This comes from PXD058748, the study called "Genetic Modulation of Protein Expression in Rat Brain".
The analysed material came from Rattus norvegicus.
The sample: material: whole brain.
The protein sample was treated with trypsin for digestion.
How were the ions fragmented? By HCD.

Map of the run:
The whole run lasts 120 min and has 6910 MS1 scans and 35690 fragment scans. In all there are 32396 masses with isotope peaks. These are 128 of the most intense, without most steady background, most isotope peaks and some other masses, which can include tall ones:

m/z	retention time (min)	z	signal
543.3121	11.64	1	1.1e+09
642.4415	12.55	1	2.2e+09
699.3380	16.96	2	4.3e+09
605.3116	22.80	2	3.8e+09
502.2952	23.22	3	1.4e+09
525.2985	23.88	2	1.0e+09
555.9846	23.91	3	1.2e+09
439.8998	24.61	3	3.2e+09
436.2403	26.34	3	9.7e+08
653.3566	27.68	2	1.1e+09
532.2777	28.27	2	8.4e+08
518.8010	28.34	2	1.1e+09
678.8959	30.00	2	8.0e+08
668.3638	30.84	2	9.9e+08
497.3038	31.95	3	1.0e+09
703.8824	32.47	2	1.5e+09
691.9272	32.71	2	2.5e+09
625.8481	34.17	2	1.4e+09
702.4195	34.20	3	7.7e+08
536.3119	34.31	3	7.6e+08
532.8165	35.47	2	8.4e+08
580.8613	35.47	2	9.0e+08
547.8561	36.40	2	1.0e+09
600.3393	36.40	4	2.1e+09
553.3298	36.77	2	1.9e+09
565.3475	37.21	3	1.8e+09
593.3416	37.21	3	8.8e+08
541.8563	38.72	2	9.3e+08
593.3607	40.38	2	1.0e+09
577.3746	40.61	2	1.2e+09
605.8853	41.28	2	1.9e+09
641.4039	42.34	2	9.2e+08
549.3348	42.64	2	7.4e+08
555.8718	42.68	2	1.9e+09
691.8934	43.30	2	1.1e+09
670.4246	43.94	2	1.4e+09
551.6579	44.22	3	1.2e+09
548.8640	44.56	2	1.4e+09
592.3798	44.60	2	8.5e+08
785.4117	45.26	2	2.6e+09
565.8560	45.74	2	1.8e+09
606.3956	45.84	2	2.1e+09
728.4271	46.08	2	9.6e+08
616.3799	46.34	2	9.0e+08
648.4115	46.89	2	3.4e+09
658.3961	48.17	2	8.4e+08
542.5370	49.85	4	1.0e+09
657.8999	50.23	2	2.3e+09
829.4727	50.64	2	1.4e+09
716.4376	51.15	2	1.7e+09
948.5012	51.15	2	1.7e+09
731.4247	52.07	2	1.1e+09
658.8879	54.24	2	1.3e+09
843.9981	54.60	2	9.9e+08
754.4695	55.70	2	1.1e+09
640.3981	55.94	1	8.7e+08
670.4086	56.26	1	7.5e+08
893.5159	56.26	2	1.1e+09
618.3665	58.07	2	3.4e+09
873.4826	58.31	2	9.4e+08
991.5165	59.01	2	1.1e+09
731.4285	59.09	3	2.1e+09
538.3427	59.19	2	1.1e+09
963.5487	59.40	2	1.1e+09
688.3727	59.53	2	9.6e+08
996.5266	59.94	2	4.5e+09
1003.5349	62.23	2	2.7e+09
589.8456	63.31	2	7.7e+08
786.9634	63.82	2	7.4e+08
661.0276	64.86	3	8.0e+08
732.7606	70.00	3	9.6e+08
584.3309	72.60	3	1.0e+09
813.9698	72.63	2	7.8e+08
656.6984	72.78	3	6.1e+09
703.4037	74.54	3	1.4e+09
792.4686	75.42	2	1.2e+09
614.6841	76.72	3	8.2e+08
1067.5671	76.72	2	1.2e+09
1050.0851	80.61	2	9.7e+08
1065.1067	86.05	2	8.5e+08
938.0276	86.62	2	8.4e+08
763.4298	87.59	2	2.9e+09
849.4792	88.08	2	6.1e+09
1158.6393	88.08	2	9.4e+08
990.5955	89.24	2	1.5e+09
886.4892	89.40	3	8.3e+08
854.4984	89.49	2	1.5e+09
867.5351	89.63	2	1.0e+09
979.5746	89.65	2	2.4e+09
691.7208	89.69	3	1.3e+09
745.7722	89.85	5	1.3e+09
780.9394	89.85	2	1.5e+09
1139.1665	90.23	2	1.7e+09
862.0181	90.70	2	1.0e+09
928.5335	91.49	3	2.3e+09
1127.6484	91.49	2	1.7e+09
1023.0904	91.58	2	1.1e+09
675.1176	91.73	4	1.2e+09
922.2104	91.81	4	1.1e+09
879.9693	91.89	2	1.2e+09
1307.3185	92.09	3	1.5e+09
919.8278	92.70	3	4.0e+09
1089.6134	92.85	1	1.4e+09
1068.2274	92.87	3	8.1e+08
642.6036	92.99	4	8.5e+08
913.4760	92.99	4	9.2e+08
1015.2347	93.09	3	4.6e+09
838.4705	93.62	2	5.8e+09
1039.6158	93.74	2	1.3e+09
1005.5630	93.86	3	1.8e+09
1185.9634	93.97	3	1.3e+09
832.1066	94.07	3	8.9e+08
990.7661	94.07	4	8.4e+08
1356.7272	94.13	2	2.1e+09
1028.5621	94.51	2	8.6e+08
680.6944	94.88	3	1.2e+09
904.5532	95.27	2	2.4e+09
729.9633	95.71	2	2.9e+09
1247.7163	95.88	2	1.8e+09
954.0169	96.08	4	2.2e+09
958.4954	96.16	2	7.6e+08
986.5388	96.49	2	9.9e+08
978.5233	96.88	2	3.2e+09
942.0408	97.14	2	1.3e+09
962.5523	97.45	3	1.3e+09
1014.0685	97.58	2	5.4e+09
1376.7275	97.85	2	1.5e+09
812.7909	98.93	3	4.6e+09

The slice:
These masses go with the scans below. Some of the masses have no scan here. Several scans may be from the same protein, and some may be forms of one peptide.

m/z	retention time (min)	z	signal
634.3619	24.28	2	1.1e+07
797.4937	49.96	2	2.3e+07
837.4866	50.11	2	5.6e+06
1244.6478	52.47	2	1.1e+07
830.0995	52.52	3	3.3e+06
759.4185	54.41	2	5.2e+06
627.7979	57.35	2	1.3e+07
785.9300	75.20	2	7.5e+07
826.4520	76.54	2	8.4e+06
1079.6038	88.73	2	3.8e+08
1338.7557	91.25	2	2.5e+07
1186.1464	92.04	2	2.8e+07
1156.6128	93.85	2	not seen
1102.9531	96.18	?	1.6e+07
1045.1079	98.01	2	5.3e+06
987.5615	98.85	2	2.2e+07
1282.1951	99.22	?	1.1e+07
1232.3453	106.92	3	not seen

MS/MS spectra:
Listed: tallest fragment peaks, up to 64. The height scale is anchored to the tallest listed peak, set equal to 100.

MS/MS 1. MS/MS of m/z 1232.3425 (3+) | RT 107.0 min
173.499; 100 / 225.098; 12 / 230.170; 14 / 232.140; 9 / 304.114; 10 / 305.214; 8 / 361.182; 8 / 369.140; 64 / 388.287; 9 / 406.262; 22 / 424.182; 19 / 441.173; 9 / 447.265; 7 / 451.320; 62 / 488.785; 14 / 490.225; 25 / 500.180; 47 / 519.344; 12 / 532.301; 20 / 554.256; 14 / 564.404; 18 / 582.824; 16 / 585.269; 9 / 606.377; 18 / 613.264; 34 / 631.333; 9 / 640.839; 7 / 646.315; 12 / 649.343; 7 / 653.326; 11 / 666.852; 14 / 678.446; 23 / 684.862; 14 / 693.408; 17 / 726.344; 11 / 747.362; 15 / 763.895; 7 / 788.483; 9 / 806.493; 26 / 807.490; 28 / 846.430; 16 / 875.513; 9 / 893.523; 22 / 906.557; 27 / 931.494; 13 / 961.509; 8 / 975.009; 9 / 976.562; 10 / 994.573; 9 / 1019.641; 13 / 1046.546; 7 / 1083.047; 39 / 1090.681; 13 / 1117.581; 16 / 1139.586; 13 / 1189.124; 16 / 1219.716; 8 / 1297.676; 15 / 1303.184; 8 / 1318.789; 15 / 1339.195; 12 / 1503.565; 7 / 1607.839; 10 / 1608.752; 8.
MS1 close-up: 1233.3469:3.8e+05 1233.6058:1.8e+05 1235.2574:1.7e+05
Ranking:
  (+304.21)-TLSSLSTSTDAASVVHSTDLVVEAIVENLK(+304.21) (high, 99%)
Fragment assignments: HS internal 225.10 | STD internal 304.11 | whole tag 305.21 | b1 406.26 | HSTD internal 441.17 | y1 451.32 | b2 519.34 | y2 564.40 | b3 606.38 | y3 678.45 | b4 693.41 | b5-H2O 788.48 | b5 806.49 | y4 807.49 | b6-H2O 875.51 | b6 893.52 | y5 906.56 | b16^2 931.49 | b17^2 975.01 | b7-H2O 976.56 | b7 994.57 | y6 1019.64 | b19^2 1083.05 | y7 1090.68 | b20^2 1139.59 | b21^2 1189.12 | y8 1219.72 | b10 1297.68 | b23^2 1303.18 | y9 1318.79 | b14-H2O 1607.84

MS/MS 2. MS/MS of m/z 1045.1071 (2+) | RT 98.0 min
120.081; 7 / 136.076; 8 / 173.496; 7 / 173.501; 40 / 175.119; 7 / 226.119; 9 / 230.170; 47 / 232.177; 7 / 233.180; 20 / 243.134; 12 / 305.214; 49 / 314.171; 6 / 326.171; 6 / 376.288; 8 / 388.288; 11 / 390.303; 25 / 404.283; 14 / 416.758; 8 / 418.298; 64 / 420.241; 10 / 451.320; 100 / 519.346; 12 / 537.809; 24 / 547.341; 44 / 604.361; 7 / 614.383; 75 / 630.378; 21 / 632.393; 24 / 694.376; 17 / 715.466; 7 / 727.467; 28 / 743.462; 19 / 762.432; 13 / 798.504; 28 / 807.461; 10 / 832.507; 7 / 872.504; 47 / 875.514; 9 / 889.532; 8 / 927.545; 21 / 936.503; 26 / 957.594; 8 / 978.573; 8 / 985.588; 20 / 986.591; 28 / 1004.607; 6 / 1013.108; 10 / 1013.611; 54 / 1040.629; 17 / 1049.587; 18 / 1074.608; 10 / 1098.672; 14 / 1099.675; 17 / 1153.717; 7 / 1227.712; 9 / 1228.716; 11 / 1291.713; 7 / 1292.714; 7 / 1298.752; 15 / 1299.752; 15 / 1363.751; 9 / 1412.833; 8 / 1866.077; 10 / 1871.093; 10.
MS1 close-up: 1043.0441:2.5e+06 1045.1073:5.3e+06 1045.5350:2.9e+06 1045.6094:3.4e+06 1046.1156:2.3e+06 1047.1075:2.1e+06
Ranking:
  (+304.21)-LEM(+15.99)LEIIEAIYK(+304.21) (high, 99%)
Fragment assignments: immonium Y 136.08 | LE internal 243.13 | whole tag 305.21 | IEA internal 314.17 | a1 390.30 | b1 418.30 | y1 451.32 | a2 519.35 | b2 547.34 | y2 614.38 | b3-CH4SO 630.38 | b3 694.38 | y3 727.47 | b4-CH4SO 743.46 | y4 798.50 | b4 807.46 | b5-CH4SO 872.50 | y5 927.55 | b5 936.50 | b6-CH4SO 985.59 | precursor-CH4SO^2 1013.11 | y6 1040.63 | b6 1049.59 | b7-CH4SO 1098.67 | b7-CH4SO M+1 1099.68 | y7 1153.72 | b8-CH4SO 1227.71 | b8-CH4SO M+1 1228.72 | b8 1291.71 | b8 M+1 1292.71 | b9-CH4SO 1298.75 | b9-CH4SO M+1 1299.75

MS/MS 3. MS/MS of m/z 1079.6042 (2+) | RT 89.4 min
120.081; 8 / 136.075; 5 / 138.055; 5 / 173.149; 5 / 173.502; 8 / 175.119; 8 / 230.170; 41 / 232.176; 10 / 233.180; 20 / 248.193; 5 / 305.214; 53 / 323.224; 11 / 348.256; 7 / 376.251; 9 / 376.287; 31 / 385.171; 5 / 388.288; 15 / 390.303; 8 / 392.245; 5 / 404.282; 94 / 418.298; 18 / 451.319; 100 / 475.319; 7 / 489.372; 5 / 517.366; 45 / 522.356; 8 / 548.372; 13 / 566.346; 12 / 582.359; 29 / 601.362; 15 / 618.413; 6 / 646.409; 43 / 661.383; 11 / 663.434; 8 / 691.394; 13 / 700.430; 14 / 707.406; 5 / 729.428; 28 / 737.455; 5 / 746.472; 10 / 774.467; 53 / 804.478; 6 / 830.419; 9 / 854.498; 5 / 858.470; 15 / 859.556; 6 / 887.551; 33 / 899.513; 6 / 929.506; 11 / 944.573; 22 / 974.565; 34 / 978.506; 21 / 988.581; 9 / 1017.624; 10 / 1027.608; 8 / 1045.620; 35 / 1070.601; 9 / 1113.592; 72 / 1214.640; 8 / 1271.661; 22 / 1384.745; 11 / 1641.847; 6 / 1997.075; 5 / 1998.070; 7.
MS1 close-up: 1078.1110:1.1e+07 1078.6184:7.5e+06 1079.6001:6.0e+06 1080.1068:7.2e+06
Ranking:
  (+304.21)-VIEQLGTPSAEFMK(+304.21) (high, 99%)
Fragment assignments: immonium F 120.08 | whole tag 305.21 | a1 376.29 | PSAE internal 385.17 | b1 404.28 | y1 451.32 | a2 489.37 | b2 517.37 | y2 582.36 | a3 618.41 | b3 646.41 | y3 729.43 | a4 746.47 | b4 774.47 | y4 858.47 | a5 859.56 | b5 887.55 | y5 929.51 | b6 944.57 | a7 1017.62 | b7-H2O 1027.61 | b7 1045.62 | precursor-H2O^2 1070.60 | y7 1113.59 | y8 1214.64 | y9 1271.66 | y10 1384.75 | y12 1641.85

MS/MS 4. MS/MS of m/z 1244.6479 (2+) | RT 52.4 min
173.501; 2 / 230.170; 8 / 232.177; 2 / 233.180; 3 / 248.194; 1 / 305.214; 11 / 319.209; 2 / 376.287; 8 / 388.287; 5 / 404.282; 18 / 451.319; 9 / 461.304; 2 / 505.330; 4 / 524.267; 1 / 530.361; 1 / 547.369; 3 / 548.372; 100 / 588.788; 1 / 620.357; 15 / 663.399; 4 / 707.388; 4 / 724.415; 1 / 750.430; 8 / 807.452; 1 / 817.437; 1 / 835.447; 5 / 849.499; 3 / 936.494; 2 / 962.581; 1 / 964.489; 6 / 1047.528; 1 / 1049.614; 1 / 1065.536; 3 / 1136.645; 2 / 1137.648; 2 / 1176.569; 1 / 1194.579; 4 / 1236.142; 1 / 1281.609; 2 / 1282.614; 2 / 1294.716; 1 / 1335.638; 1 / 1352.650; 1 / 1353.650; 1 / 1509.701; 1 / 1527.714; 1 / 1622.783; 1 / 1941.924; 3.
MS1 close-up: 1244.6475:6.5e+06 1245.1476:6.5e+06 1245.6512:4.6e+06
Ranking:
  (+304.21)-VTDSQETESASSLVSDPK(+304.21) (high, 99%)
Fragment assignments: whole tag 305.21 | a1 376.29 | b1 404.28 | y1 451.32 | b2 505.33 | y2-H2O 530.36 | y2 548.37 | b3 620.36 | y3 663.40 | b4 707.39 | y4 750.43 | a5 807.45 | b5-H2O 817.44 | b5 835.45 | y5 849.50 | a6 936.49 | y6 962.58 | b6 964.49 | b7-H2O 1047.53 | y7 1049.61 | b7 1065.54 | y8 1136.65 | y8 M+1 1137.65 | b8-H2O 1176.57 | b8 1194.58 | precursor-NH3^2 1236.14 | b9 1281.61 | b9 M+1 1282.61 | y10 1294.72 | b10 1352.65 | b10 M+1 1353.65 | b13-NH3 1622.78

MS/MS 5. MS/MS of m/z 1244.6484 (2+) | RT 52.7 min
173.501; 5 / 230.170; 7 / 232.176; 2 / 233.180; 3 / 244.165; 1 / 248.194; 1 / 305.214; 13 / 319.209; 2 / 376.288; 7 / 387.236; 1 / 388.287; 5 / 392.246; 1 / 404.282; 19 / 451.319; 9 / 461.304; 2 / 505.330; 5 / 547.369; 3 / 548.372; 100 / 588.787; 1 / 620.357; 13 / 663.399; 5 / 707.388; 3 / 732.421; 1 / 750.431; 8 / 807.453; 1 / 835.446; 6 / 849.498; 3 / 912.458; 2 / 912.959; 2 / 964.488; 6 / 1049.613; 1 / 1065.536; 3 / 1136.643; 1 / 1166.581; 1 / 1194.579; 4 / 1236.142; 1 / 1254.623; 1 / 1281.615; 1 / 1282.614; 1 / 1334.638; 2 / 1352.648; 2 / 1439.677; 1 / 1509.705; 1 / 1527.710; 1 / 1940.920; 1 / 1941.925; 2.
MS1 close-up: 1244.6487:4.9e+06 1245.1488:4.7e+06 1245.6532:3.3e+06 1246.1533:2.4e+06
The same precursor as scan 4 and at about the same time. The peaks in common include scan 4's b10, y1, y2, y3, y4, y5, y7 and y8.
Ranking:
  (+304.21)-VTDSQETESASSLVSDPK(+304.21) (high, 99%)
Fragment assignments: whole tag 305.21 | a1 376.29 | b1 404.28 | y1 451.32 | b2 505.33 | y2 548.37 | b3 620.36 | y3 663.40 | b4 707.39 | y4-H2O 732.42 | y4 750.43 | a5 807.45 | b5 835.45 | y5 849.50 | b6 964.49 | y7 1049.61 | b7 1065.54 | y8 1136.64 | a8 1166.58 | b8 1194.58 | precursor-NH3^2 1236.14 | b9 1281.62 | b9 M+1 1282.61 | b10-H2O 1334.64 | b10 1352.65 | b11 1439.68 | b16 1940.92 | b16 M+1 1941.93

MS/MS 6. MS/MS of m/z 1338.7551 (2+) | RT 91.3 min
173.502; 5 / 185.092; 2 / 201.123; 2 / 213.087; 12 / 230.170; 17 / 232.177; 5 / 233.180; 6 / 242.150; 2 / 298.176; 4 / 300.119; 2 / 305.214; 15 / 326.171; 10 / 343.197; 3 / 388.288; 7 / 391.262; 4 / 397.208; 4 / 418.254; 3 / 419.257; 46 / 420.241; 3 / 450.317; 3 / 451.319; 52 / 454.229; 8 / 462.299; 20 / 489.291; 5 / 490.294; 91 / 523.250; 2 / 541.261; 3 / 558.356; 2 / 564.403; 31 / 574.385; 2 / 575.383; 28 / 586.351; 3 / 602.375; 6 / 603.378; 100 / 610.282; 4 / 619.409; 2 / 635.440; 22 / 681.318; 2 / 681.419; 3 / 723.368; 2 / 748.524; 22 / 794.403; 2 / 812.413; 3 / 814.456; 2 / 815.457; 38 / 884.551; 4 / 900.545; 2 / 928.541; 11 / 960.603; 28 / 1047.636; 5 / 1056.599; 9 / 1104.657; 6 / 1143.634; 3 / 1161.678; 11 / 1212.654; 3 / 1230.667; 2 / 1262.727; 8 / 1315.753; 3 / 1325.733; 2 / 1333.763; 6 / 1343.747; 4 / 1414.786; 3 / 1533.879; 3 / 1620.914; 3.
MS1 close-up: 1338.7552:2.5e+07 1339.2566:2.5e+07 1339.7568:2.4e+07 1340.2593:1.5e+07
Ranking:
  (+304.21)-NALPDIQSSLATGGSPDLALK(+304.21) (high, 99%)
Fragment assignments: SP internal 185.09 | SL internal 201.12 | PD internal 213.09 | IQ internal 242.15 | SPD internal 300.12 | whole tag 305.21 | LPD internal 326.17 | LATG internal 343.20 | a1 391.26 | ALPD internal 397.21 | b1 419.26 | y1 451.32 | PDIQ internal 454.23 | a2 462.30 | b2 490.29 | PDIQS internal 541.26 | y2 564.40 | a3 575.38 | b3-NH3 586.35 | b3 603.38 | y3 635.44 | y4 748.52 | b5 815.46 | a6 900.55 | b6 928.54 | y6 960.60 | y7 1047.64 | b7 1056.60 | y8 1104.66 | b8 1143.63 | y9 1161.68 | b9-H2O 1212.65 | b9 1230.67 | y10 1262.73 | y11-H2O 1315.75 | b10-H2O 1325.73 | y11 1333.76 | b10 1343.75 | b11 1414.79 | y13 1533.88 | y14 1620.91

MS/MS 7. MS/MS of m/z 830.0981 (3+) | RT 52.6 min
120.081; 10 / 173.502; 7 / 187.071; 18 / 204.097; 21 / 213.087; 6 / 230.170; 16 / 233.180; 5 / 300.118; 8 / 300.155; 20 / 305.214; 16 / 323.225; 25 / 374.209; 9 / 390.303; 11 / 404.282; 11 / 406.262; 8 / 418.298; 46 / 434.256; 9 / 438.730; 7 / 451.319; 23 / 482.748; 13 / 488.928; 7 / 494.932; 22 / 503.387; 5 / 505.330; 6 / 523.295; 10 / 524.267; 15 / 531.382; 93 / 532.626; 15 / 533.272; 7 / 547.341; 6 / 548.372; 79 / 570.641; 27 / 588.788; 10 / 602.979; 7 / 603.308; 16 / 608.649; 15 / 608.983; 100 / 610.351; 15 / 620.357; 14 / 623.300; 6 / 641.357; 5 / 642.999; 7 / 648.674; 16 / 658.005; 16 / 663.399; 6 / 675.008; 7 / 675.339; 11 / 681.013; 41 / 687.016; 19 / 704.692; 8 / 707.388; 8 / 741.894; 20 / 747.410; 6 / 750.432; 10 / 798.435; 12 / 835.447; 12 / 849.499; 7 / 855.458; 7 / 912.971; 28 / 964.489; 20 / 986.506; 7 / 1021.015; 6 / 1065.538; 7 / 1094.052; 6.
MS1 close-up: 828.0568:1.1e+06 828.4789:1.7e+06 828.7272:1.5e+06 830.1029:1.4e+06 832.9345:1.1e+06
The same neutral mass as scan 4, in a different charge state and at about the same time. Recurring here: scan 4's b5, b6, b7, y1, y2, y3, y4 and y5.
Ranking:
  (+304.21)-VTDSQETESASSLVSDPK(+304.21) (high, 99%)
Fragment assignments: whole tag 305.21 | b1 404.28 | y1 451.32 | b2 505.33 | y2 548.37 | b3 620.36 | y3 663.40 | b4 707.39 | y4 750.43 | b5 835.45 | y5 849.50 | b6 964.49 | b7 1065.54

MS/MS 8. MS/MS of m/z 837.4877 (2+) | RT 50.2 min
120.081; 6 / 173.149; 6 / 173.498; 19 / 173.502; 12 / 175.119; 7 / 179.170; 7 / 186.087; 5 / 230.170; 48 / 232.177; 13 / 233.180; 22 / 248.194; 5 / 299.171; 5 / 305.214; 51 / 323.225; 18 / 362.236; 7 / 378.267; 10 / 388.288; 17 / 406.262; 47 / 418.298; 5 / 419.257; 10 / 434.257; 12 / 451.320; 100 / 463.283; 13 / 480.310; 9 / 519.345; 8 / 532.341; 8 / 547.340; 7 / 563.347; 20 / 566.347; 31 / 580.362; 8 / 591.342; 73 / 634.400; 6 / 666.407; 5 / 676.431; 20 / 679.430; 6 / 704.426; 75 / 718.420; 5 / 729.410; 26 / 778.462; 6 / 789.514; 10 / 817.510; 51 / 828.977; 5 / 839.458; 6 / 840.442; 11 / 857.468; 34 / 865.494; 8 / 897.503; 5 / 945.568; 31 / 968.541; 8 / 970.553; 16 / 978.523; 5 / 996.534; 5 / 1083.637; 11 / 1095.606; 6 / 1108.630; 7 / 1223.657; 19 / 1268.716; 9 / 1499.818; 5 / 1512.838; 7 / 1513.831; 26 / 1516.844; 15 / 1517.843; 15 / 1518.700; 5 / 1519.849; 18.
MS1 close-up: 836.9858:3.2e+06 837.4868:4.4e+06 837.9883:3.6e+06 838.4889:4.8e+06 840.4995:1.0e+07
Ranking:
  (+304.21)-TGQLIQYDK(+304.21) (high, 99%)
Fragment assignments: GQ internal 186.09 | GQL internal 299.17 | whole tag 305.21 | a1 378.27 | b1 406.26 | y1 451.32 | b2 463.28 | a3 563.35 | y2 566.35 | b3 591.34 | a4 676.43 | b4 704.43 | y3 729.41 | a5 789.51 | b5 817.51 | precursor-NH3^2 828.98 | y4-H2O 839.46 | y4-NH3 840.44 | y4 857.47 | b6 945.57 | y5 970.55 | y6 1083.64 | b7 1108.63 | b8 1223.66 | y8 1268.72

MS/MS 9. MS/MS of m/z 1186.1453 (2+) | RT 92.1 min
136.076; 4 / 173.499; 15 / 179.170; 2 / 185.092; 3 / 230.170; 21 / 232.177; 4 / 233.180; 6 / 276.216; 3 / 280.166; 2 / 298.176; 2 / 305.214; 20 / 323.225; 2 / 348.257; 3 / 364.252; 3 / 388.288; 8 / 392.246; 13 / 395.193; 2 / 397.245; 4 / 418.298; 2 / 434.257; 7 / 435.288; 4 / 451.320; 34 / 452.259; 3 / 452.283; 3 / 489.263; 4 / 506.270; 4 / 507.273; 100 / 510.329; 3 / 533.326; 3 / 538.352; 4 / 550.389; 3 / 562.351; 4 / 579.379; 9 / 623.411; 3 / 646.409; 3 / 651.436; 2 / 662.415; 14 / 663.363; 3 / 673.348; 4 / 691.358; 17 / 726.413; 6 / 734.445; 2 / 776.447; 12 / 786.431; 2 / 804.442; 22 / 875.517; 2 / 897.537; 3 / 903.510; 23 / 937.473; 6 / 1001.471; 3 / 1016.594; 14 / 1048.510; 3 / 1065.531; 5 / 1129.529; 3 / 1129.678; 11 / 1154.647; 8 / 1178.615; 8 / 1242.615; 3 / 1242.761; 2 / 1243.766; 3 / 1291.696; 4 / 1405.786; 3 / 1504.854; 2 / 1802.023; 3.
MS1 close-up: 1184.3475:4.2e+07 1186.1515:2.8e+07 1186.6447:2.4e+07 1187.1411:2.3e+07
Ranking:
  (+304.21)-SDPSIVLLLQC(+57.02)DM(+15.99)QK(+304.21) (high, 99%)
Fragment assignments: PS internal 185.09 | PSI-H2O internal 280.17 | PSI internal 298.18 | whole tag 305.21 | a1 364.25 | b1 392.25 | PSIV internal 397.25 | y1 451.32 | b2-H2O 489.26 | b2 507.27 | PSIVL internal 510.33 | y2-NH3 562.35 | y2 579.38 | PSIVLL internal 623.41 | y3-CH4SO 662.42 | a4 663.36 | b4-H2O 673.35 | b4 691.36 | y3 726.41 | a5 776.45 | b5-H2O 786.43 | b5 804.44 | a6 875.52 | b6 903.51 | y5-CH4SO 937.47 | y5 1001.47 | b7 1016.59 | y6-CH4SO 1065.53 | y6 1129.53 | b8 1129.68 | y7-CH4SO 1178.62 | y7 1242.62 | b9 1242.76 | b9 M+1 1243.77 | y8-CH4SO 1291.70

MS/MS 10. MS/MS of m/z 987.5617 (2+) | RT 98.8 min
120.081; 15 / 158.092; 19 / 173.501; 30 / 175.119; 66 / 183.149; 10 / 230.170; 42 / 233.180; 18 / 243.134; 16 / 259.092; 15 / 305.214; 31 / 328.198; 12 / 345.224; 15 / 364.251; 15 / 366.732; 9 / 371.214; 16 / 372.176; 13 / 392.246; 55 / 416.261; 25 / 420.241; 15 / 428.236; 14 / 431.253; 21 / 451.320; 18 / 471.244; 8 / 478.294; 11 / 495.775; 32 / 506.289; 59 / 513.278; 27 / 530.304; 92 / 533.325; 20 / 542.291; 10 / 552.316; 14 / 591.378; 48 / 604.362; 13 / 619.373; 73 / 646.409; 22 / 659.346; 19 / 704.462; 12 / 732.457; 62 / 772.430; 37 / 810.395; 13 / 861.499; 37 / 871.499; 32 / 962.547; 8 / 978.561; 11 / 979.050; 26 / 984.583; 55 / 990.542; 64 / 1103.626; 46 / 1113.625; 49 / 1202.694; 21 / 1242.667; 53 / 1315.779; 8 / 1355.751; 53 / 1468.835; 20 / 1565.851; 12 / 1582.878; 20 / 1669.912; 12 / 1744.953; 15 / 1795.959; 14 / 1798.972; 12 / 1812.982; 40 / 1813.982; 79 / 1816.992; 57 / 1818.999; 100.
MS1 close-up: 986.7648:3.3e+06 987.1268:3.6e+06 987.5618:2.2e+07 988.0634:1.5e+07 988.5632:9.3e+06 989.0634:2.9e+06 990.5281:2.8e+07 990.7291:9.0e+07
Ranking:
  (+304.21)-SNLLEELVLENAGLR (high, 99%)
Fragment assignments: y1-NH3 158.09 | y1 175.12 | LE internal 243.13 | EE internal 259.09 | whole tag 305.21 | y3-NH3 328.20 | y3 345.22 | a1 364.25 | LEE internal 372.18 | b1 392.25 | y4 416.26 | EELV internal 471.24 | a2 478.29 | b2 506.29 | y5-NH3 513.28 | y5 530.30 | a3 591.38 | b3 619.37 | y6 659.35 | a4 704.46 | b4 732.46 | y7 772.43 | b5 861.50 | y8 871.50 | a6 962.55 | precursor-H2O^2 978.56 | precursor-NH3^2 979.05 | y9 984.58 | b6 990.54 | b7 1103.63 | y10 1113.63 | b8 1202.69 | y11 1242.67 | b9 1315.78 | y12 1355.75 | y13 1468.84 | y14-NH3 1565.85 | y14 1582.88

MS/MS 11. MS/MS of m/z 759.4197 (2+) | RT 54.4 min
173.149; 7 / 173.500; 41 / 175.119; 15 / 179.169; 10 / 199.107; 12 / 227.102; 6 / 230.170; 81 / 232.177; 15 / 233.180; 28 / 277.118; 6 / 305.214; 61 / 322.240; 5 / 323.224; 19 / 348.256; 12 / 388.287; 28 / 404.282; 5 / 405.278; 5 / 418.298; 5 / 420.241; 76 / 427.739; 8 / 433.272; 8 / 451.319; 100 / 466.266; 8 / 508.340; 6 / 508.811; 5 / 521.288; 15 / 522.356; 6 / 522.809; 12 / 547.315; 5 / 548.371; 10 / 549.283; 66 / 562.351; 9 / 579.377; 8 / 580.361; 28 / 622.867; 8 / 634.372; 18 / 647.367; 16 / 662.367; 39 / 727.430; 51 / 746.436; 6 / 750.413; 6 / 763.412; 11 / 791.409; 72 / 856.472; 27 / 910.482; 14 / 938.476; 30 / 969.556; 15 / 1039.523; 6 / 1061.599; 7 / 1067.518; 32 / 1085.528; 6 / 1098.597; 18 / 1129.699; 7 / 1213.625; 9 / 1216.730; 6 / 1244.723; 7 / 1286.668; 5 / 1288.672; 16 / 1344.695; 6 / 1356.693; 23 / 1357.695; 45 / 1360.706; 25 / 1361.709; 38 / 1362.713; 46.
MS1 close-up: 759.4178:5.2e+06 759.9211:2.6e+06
Ranking:
  (+304.21)-DELEFEK(+304.21) (high, 99%)
Fragment assignments: EF internal 277.12 | whole tag 305.21 | b1 420.24 | y1 451.32 | a2 521.29 | b2 549.28 | y2-H2O 562.35 | y2 580.36 | a3 634.37 | b3 662.37 | y3 727.43 | precursor-H2O^2 750.41 | a4 763.41 | b4 791.41 | y4 856.47 | a5 910.48 | b5 938.48 | y5 969.56 | a6 1039.52 | b6 1067.52 | y6 1098.60

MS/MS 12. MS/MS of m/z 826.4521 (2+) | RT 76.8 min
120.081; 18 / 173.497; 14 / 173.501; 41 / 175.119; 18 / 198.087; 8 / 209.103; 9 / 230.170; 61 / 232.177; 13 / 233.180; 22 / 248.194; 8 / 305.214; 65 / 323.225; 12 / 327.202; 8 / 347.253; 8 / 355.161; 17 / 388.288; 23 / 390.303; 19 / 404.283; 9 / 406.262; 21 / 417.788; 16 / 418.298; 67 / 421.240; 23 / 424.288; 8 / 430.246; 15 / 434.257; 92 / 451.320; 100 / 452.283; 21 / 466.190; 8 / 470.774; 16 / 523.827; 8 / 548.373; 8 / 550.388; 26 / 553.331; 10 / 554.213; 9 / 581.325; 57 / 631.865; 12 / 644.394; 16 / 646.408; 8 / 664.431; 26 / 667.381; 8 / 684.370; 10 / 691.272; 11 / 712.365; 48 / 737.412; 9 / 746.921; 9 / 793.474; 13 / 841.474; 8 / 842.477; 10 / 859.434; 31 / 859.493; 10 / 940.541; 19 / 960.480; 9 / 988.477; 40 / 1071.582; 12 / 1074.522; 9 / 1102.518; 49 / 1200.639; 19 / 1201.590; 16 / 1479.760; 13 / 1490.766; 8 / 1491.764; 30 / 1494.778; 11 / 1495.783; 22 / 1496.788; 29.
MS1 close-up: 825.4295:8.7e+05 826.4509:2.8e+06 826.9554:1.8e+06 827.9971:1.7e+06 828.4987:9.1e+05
Ranking:
  (+304.21)-EFMFENVK(+304.21) (high, 99%)
Fragment assignments: immonium F 120.08 | whole tag 305.21 | a1 406.26 | b1 434.26 | y1 451.32 | y5^2 470.77 | y2 550.39 | a2 553.33 | b2 581.33 | y3 664.43 | a3 684.37 | b3 712.37 | y4 793.47 | b4 859.43 | y5 940.54 | a5 960.48 | b5 988.48 | y6 1071.58 | a6 1074.52 | b6 1102.52 | y7-H2O 1200.64 | b7 1201.59

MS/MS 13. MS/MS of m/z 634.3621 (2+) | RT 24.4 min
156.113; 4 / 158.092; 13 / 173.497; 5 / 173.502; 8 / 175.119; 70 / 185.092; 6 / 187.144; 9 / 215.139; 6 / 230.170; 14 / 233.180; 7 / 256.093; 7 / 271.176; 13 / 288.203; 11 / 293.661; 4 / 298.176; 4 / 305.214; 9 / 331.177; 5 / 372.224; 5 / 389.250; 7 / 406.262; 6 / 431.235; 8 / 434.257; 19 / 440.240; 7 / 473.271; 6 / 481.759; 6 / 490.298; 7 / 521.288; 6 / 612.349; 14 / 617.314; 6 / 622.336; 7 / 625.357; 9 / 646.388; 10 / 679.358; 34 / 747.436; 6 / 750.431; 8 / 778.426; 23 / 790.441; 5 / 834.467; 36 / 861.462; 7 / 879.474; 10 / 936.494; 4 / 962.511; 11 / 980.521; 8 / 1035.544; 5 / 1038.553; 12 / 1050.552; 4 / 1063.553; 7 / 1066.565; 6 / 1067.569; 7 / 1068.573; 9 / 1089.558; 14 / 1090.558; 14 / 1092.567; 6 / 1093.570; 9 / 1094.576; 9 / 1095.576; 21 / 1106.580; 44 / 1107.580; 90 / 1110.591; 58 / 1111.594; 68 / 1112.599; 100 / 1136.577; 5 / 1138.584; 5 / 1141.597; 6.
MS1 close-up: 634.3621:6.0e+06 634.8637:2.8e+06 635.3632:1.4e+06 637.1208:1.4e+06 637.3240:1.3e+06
Ranking:
  (+304.21)-ESTGVTTLR (high, 99%)
Fragment assignments: y1-NH3 158.09 | y1 175.12 | y2-NH3 271.18 | y2 288.20 | whole tag 305.21 | y3-NH3 372.22 | y3 389.25 | a1 406.26 | b1 434.26 | y4-NH3 473.27 | y4 490.30 | b2 521.29 | b3 622.34 | precursor-H2O^2 625.36 | y6 646.39 | b4 679.36 | y7 747.44 | a5 750.43 | b5 778.43 | y8 834.47 | b6-H2O 861.46 | b6 879.47 | b7-H2O 962.51 | b7 980.52

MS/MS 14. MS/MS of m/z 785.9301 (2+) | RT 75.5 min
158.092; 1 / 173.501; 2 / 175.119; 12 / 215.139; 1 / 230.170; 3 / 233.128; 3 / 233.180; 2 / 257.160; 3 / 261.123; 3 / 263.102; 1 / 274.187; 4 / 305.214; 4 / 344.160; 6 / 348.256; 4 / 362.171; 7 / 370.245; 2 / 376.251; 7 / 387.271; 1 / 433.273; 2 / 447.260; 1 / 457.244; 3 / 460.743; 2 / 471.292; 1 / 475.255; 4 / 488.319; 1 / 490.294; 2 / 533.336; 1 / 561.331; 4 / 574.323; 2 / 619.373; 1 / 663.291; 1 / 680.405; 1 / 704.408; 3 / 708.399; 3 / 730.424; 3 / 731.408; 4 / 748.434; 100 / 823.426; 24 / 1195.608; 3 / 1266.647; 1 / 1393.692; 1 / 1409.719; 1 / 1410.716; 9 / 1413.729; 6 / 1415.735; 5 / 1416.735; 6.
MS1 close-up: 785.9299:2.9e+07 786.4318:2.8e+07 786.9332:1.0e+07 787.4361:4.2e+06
Ranking:
  (+304.21)-AGGAFDPYTLVR (high, 99%)
Fragment assignments: y1-NH3 158.09 | y1 175.12 | TL internal 215.14 | PY-CO internal 233.13 | y2-NH3 257.16 | PY internal 261.12 | FD internal 263.10 | y2 274.19 | whole tag 305.21 | PYT-H2O internal 344.16 | a1 348.26 | PYT internal 362.17 | y3-NH3 370.25 | b1 376.25 | y3 387.27 | b2 433.27 | y4-NH3 471.29 | PYTL internal 475.26 | y4 488.32 | b3 490.29 | a4 533.34 | b4 561.33 | PYTLV internal 574.32 | a5 680.41 | b5 708.40 | y6-H2O 730.42 | y6-NH3 731.41 | y6 748.43 | b6 823.43 | y11 1195.61

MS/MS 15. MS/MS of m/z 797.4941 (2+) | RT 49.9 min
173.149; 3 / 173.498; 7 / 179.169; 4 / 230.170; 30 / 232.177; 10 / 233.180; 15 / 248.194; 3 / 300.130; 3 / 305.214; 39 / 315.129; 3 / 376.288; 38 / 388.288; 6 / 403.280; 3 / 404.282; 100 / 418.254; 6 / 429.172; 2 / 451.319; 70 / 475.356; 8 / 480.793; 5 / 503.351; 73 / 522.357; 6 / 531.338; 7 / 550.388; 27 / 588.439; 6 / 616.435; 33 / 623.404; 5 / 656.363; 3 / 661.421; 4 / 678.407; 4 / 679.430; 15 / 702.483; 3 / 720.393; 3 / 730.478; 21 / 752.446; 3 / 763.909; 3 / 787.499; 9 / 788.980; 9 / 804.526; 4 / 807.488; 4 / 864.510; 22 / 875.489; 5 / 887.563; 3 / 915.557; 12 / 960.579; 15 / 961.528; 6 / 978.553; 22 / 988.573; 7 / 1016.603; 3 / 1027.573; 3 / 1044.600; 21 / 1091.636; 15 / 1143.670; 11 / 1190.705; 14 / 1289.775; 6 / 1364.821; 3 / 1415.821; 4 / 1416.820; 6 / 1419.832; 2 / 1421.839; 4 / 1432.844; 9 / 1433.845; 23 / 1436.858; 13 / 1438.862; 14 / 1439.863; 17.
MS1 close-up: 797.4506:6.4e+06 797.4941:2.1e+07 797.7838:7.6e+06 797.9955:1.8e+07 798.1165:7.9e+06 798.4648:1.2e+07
Ranking:
  (+304.21)-VVINGQEVK(+304.21) (high, 99%)
Fragment assignments: NGQ internal 300.13 | whole tag 305.21 | GQE internal 315.13 | a1 376.29 | b1 404.28 | NGQE internal 429.17 | y1 451.32 | a2 475.36 | b2 503.35 | y2 550.39 | a3 588.44 | b3 616.44 | y3-H2O 661.42 | y3 679.43 | a4 702.48 | b4 730.48 | b5 787.50 | precursor-NH3^2 788.98 | y4 807.49 | y5 864.51 | a6 887.56 | b6 915.56 | y6-NH3 961.53 | y6 978.55 | a7 1016.60 | b7-NH3 1027.57 | b7 1044.60 | y7 1091.64 | b8 1143.67 | y8 1190.71

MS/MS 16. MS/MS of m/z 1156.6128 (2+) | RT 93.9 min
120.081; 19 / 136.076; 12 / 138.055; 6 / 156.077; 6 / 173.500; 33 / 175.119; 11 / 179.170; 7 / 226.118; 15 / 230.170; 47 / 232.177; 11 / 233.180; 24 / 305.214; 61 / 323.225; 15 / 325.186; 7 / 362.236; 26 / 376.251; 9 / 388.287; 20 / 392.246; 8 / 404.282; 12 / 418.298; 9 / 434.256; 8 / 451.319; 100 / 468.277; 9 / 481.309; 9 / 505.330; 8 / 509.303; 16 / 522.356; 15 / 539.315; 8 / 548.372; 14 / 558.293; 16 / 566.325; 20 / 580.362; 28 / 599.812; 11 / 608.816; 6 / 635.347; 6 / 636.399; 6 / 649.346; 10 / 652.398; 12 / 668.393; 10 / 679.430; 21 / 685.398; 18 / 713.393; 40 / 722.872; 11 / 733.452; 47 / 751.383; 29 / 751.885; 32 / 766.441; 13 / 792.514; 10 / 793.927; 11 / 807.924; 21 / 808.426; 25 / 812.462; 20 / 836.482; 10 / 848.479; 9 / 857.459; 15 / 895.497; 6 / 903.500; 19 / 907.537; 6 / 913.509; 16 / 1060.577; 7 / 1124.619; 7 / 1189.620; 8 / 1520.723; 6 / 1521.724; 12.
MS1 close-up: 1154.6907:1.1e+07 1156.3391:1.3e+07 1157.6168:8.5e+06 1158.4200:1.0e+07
Ranking:
  (+304.21)-GFGFVTFESEDIVEK(+304.21) (high, 99%)
Fragment assignments: immonium F 120.08 | whole tag 305.21 | b1 362.24 | y1 451.32 | a2 481.31 | b2 509.30 | b3 566.33 | y2 580.36 | y3 679.43 | a4 685.40 | b4 713.39 | y4 792.51 | b5 812.46 | b6-H2O 895.50 | y5 907.54 | b6 913.51 | b7 1060.58 | b8 1189.62 | b11 1520.72

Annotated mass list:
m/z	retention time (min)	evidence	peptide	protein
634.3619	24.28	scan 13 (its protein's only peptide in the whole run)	(+304.21)-ESTGVTTLR	Xpr1 (rests on one peptide)
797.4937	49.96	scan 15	(+304.21)-VVINGQEVK(+304.21)	Lta4h
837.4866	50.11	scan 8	(+304.21)-TGQLIQYDK(+304.21)	Herc4
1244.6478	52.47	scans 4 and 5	(+304.21)-VTDSQETESASSLVSDPK(+304.21)	Ttc1
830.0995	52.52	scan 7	(+304.21)-VTDSQETESASSLVSDPK(+304.21)	Ttc1
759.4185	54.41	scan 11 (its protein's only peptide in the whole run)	(+304.21)-DELEFEK(+304.21)	Fez1 (or a close relative) (rests on one peptide)
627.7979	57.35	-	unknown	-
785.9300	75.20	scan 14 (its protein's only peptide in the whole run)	(+304.21)-AGGAFDPYTLVR	Syngr1 (rests on one peptide)
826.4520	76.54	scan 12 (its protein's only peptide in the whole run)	(+304.21)-EFMFENVK(+304.21)	Ocrl (rests on one peptide)
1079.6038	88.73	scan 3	(+304.21)-VIEQLGTPSAEFMK(+304.21)	Mapk9
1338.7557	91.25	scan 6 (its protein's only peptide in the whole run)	(+304.21)-NALPDIQSSLATGGSPDLALK(+304.21)	Pkib (rests on one peptide)
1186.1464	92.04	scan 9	(+304.21)-SDPSIVLLLQC(+57.02)DM(+15.99)QK(+304.21)	Hpcal4
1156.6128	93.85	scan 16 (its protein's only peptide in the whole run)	(+304.21)-GFGFVTFESEDIVEK(+304.21)	Msi1 (rests on one peptide)
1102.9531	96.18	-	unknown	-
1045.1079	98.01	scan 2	(+304.21)-LEM(+15.99)LEIIEAIYK(+304.21)	Hpcal4
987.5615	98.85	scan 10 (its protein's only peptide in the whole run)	(+304.21)-SNLLEELVLENAGLR	Carmil1 (rests on one peptide)
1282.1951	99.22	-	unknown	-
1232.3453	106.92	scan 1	(+304.21)-TLSSLSTSTDAASVVHSTDLVVEAIVENLK(+304.21)	Hadh

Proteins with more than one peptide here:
- Scans 2 and 9: 2 peptides of Hippocalcin-like protein 4 (Hpcal4, P35332). These scans cover residues 119-130 and 177-191 of its 191 residues.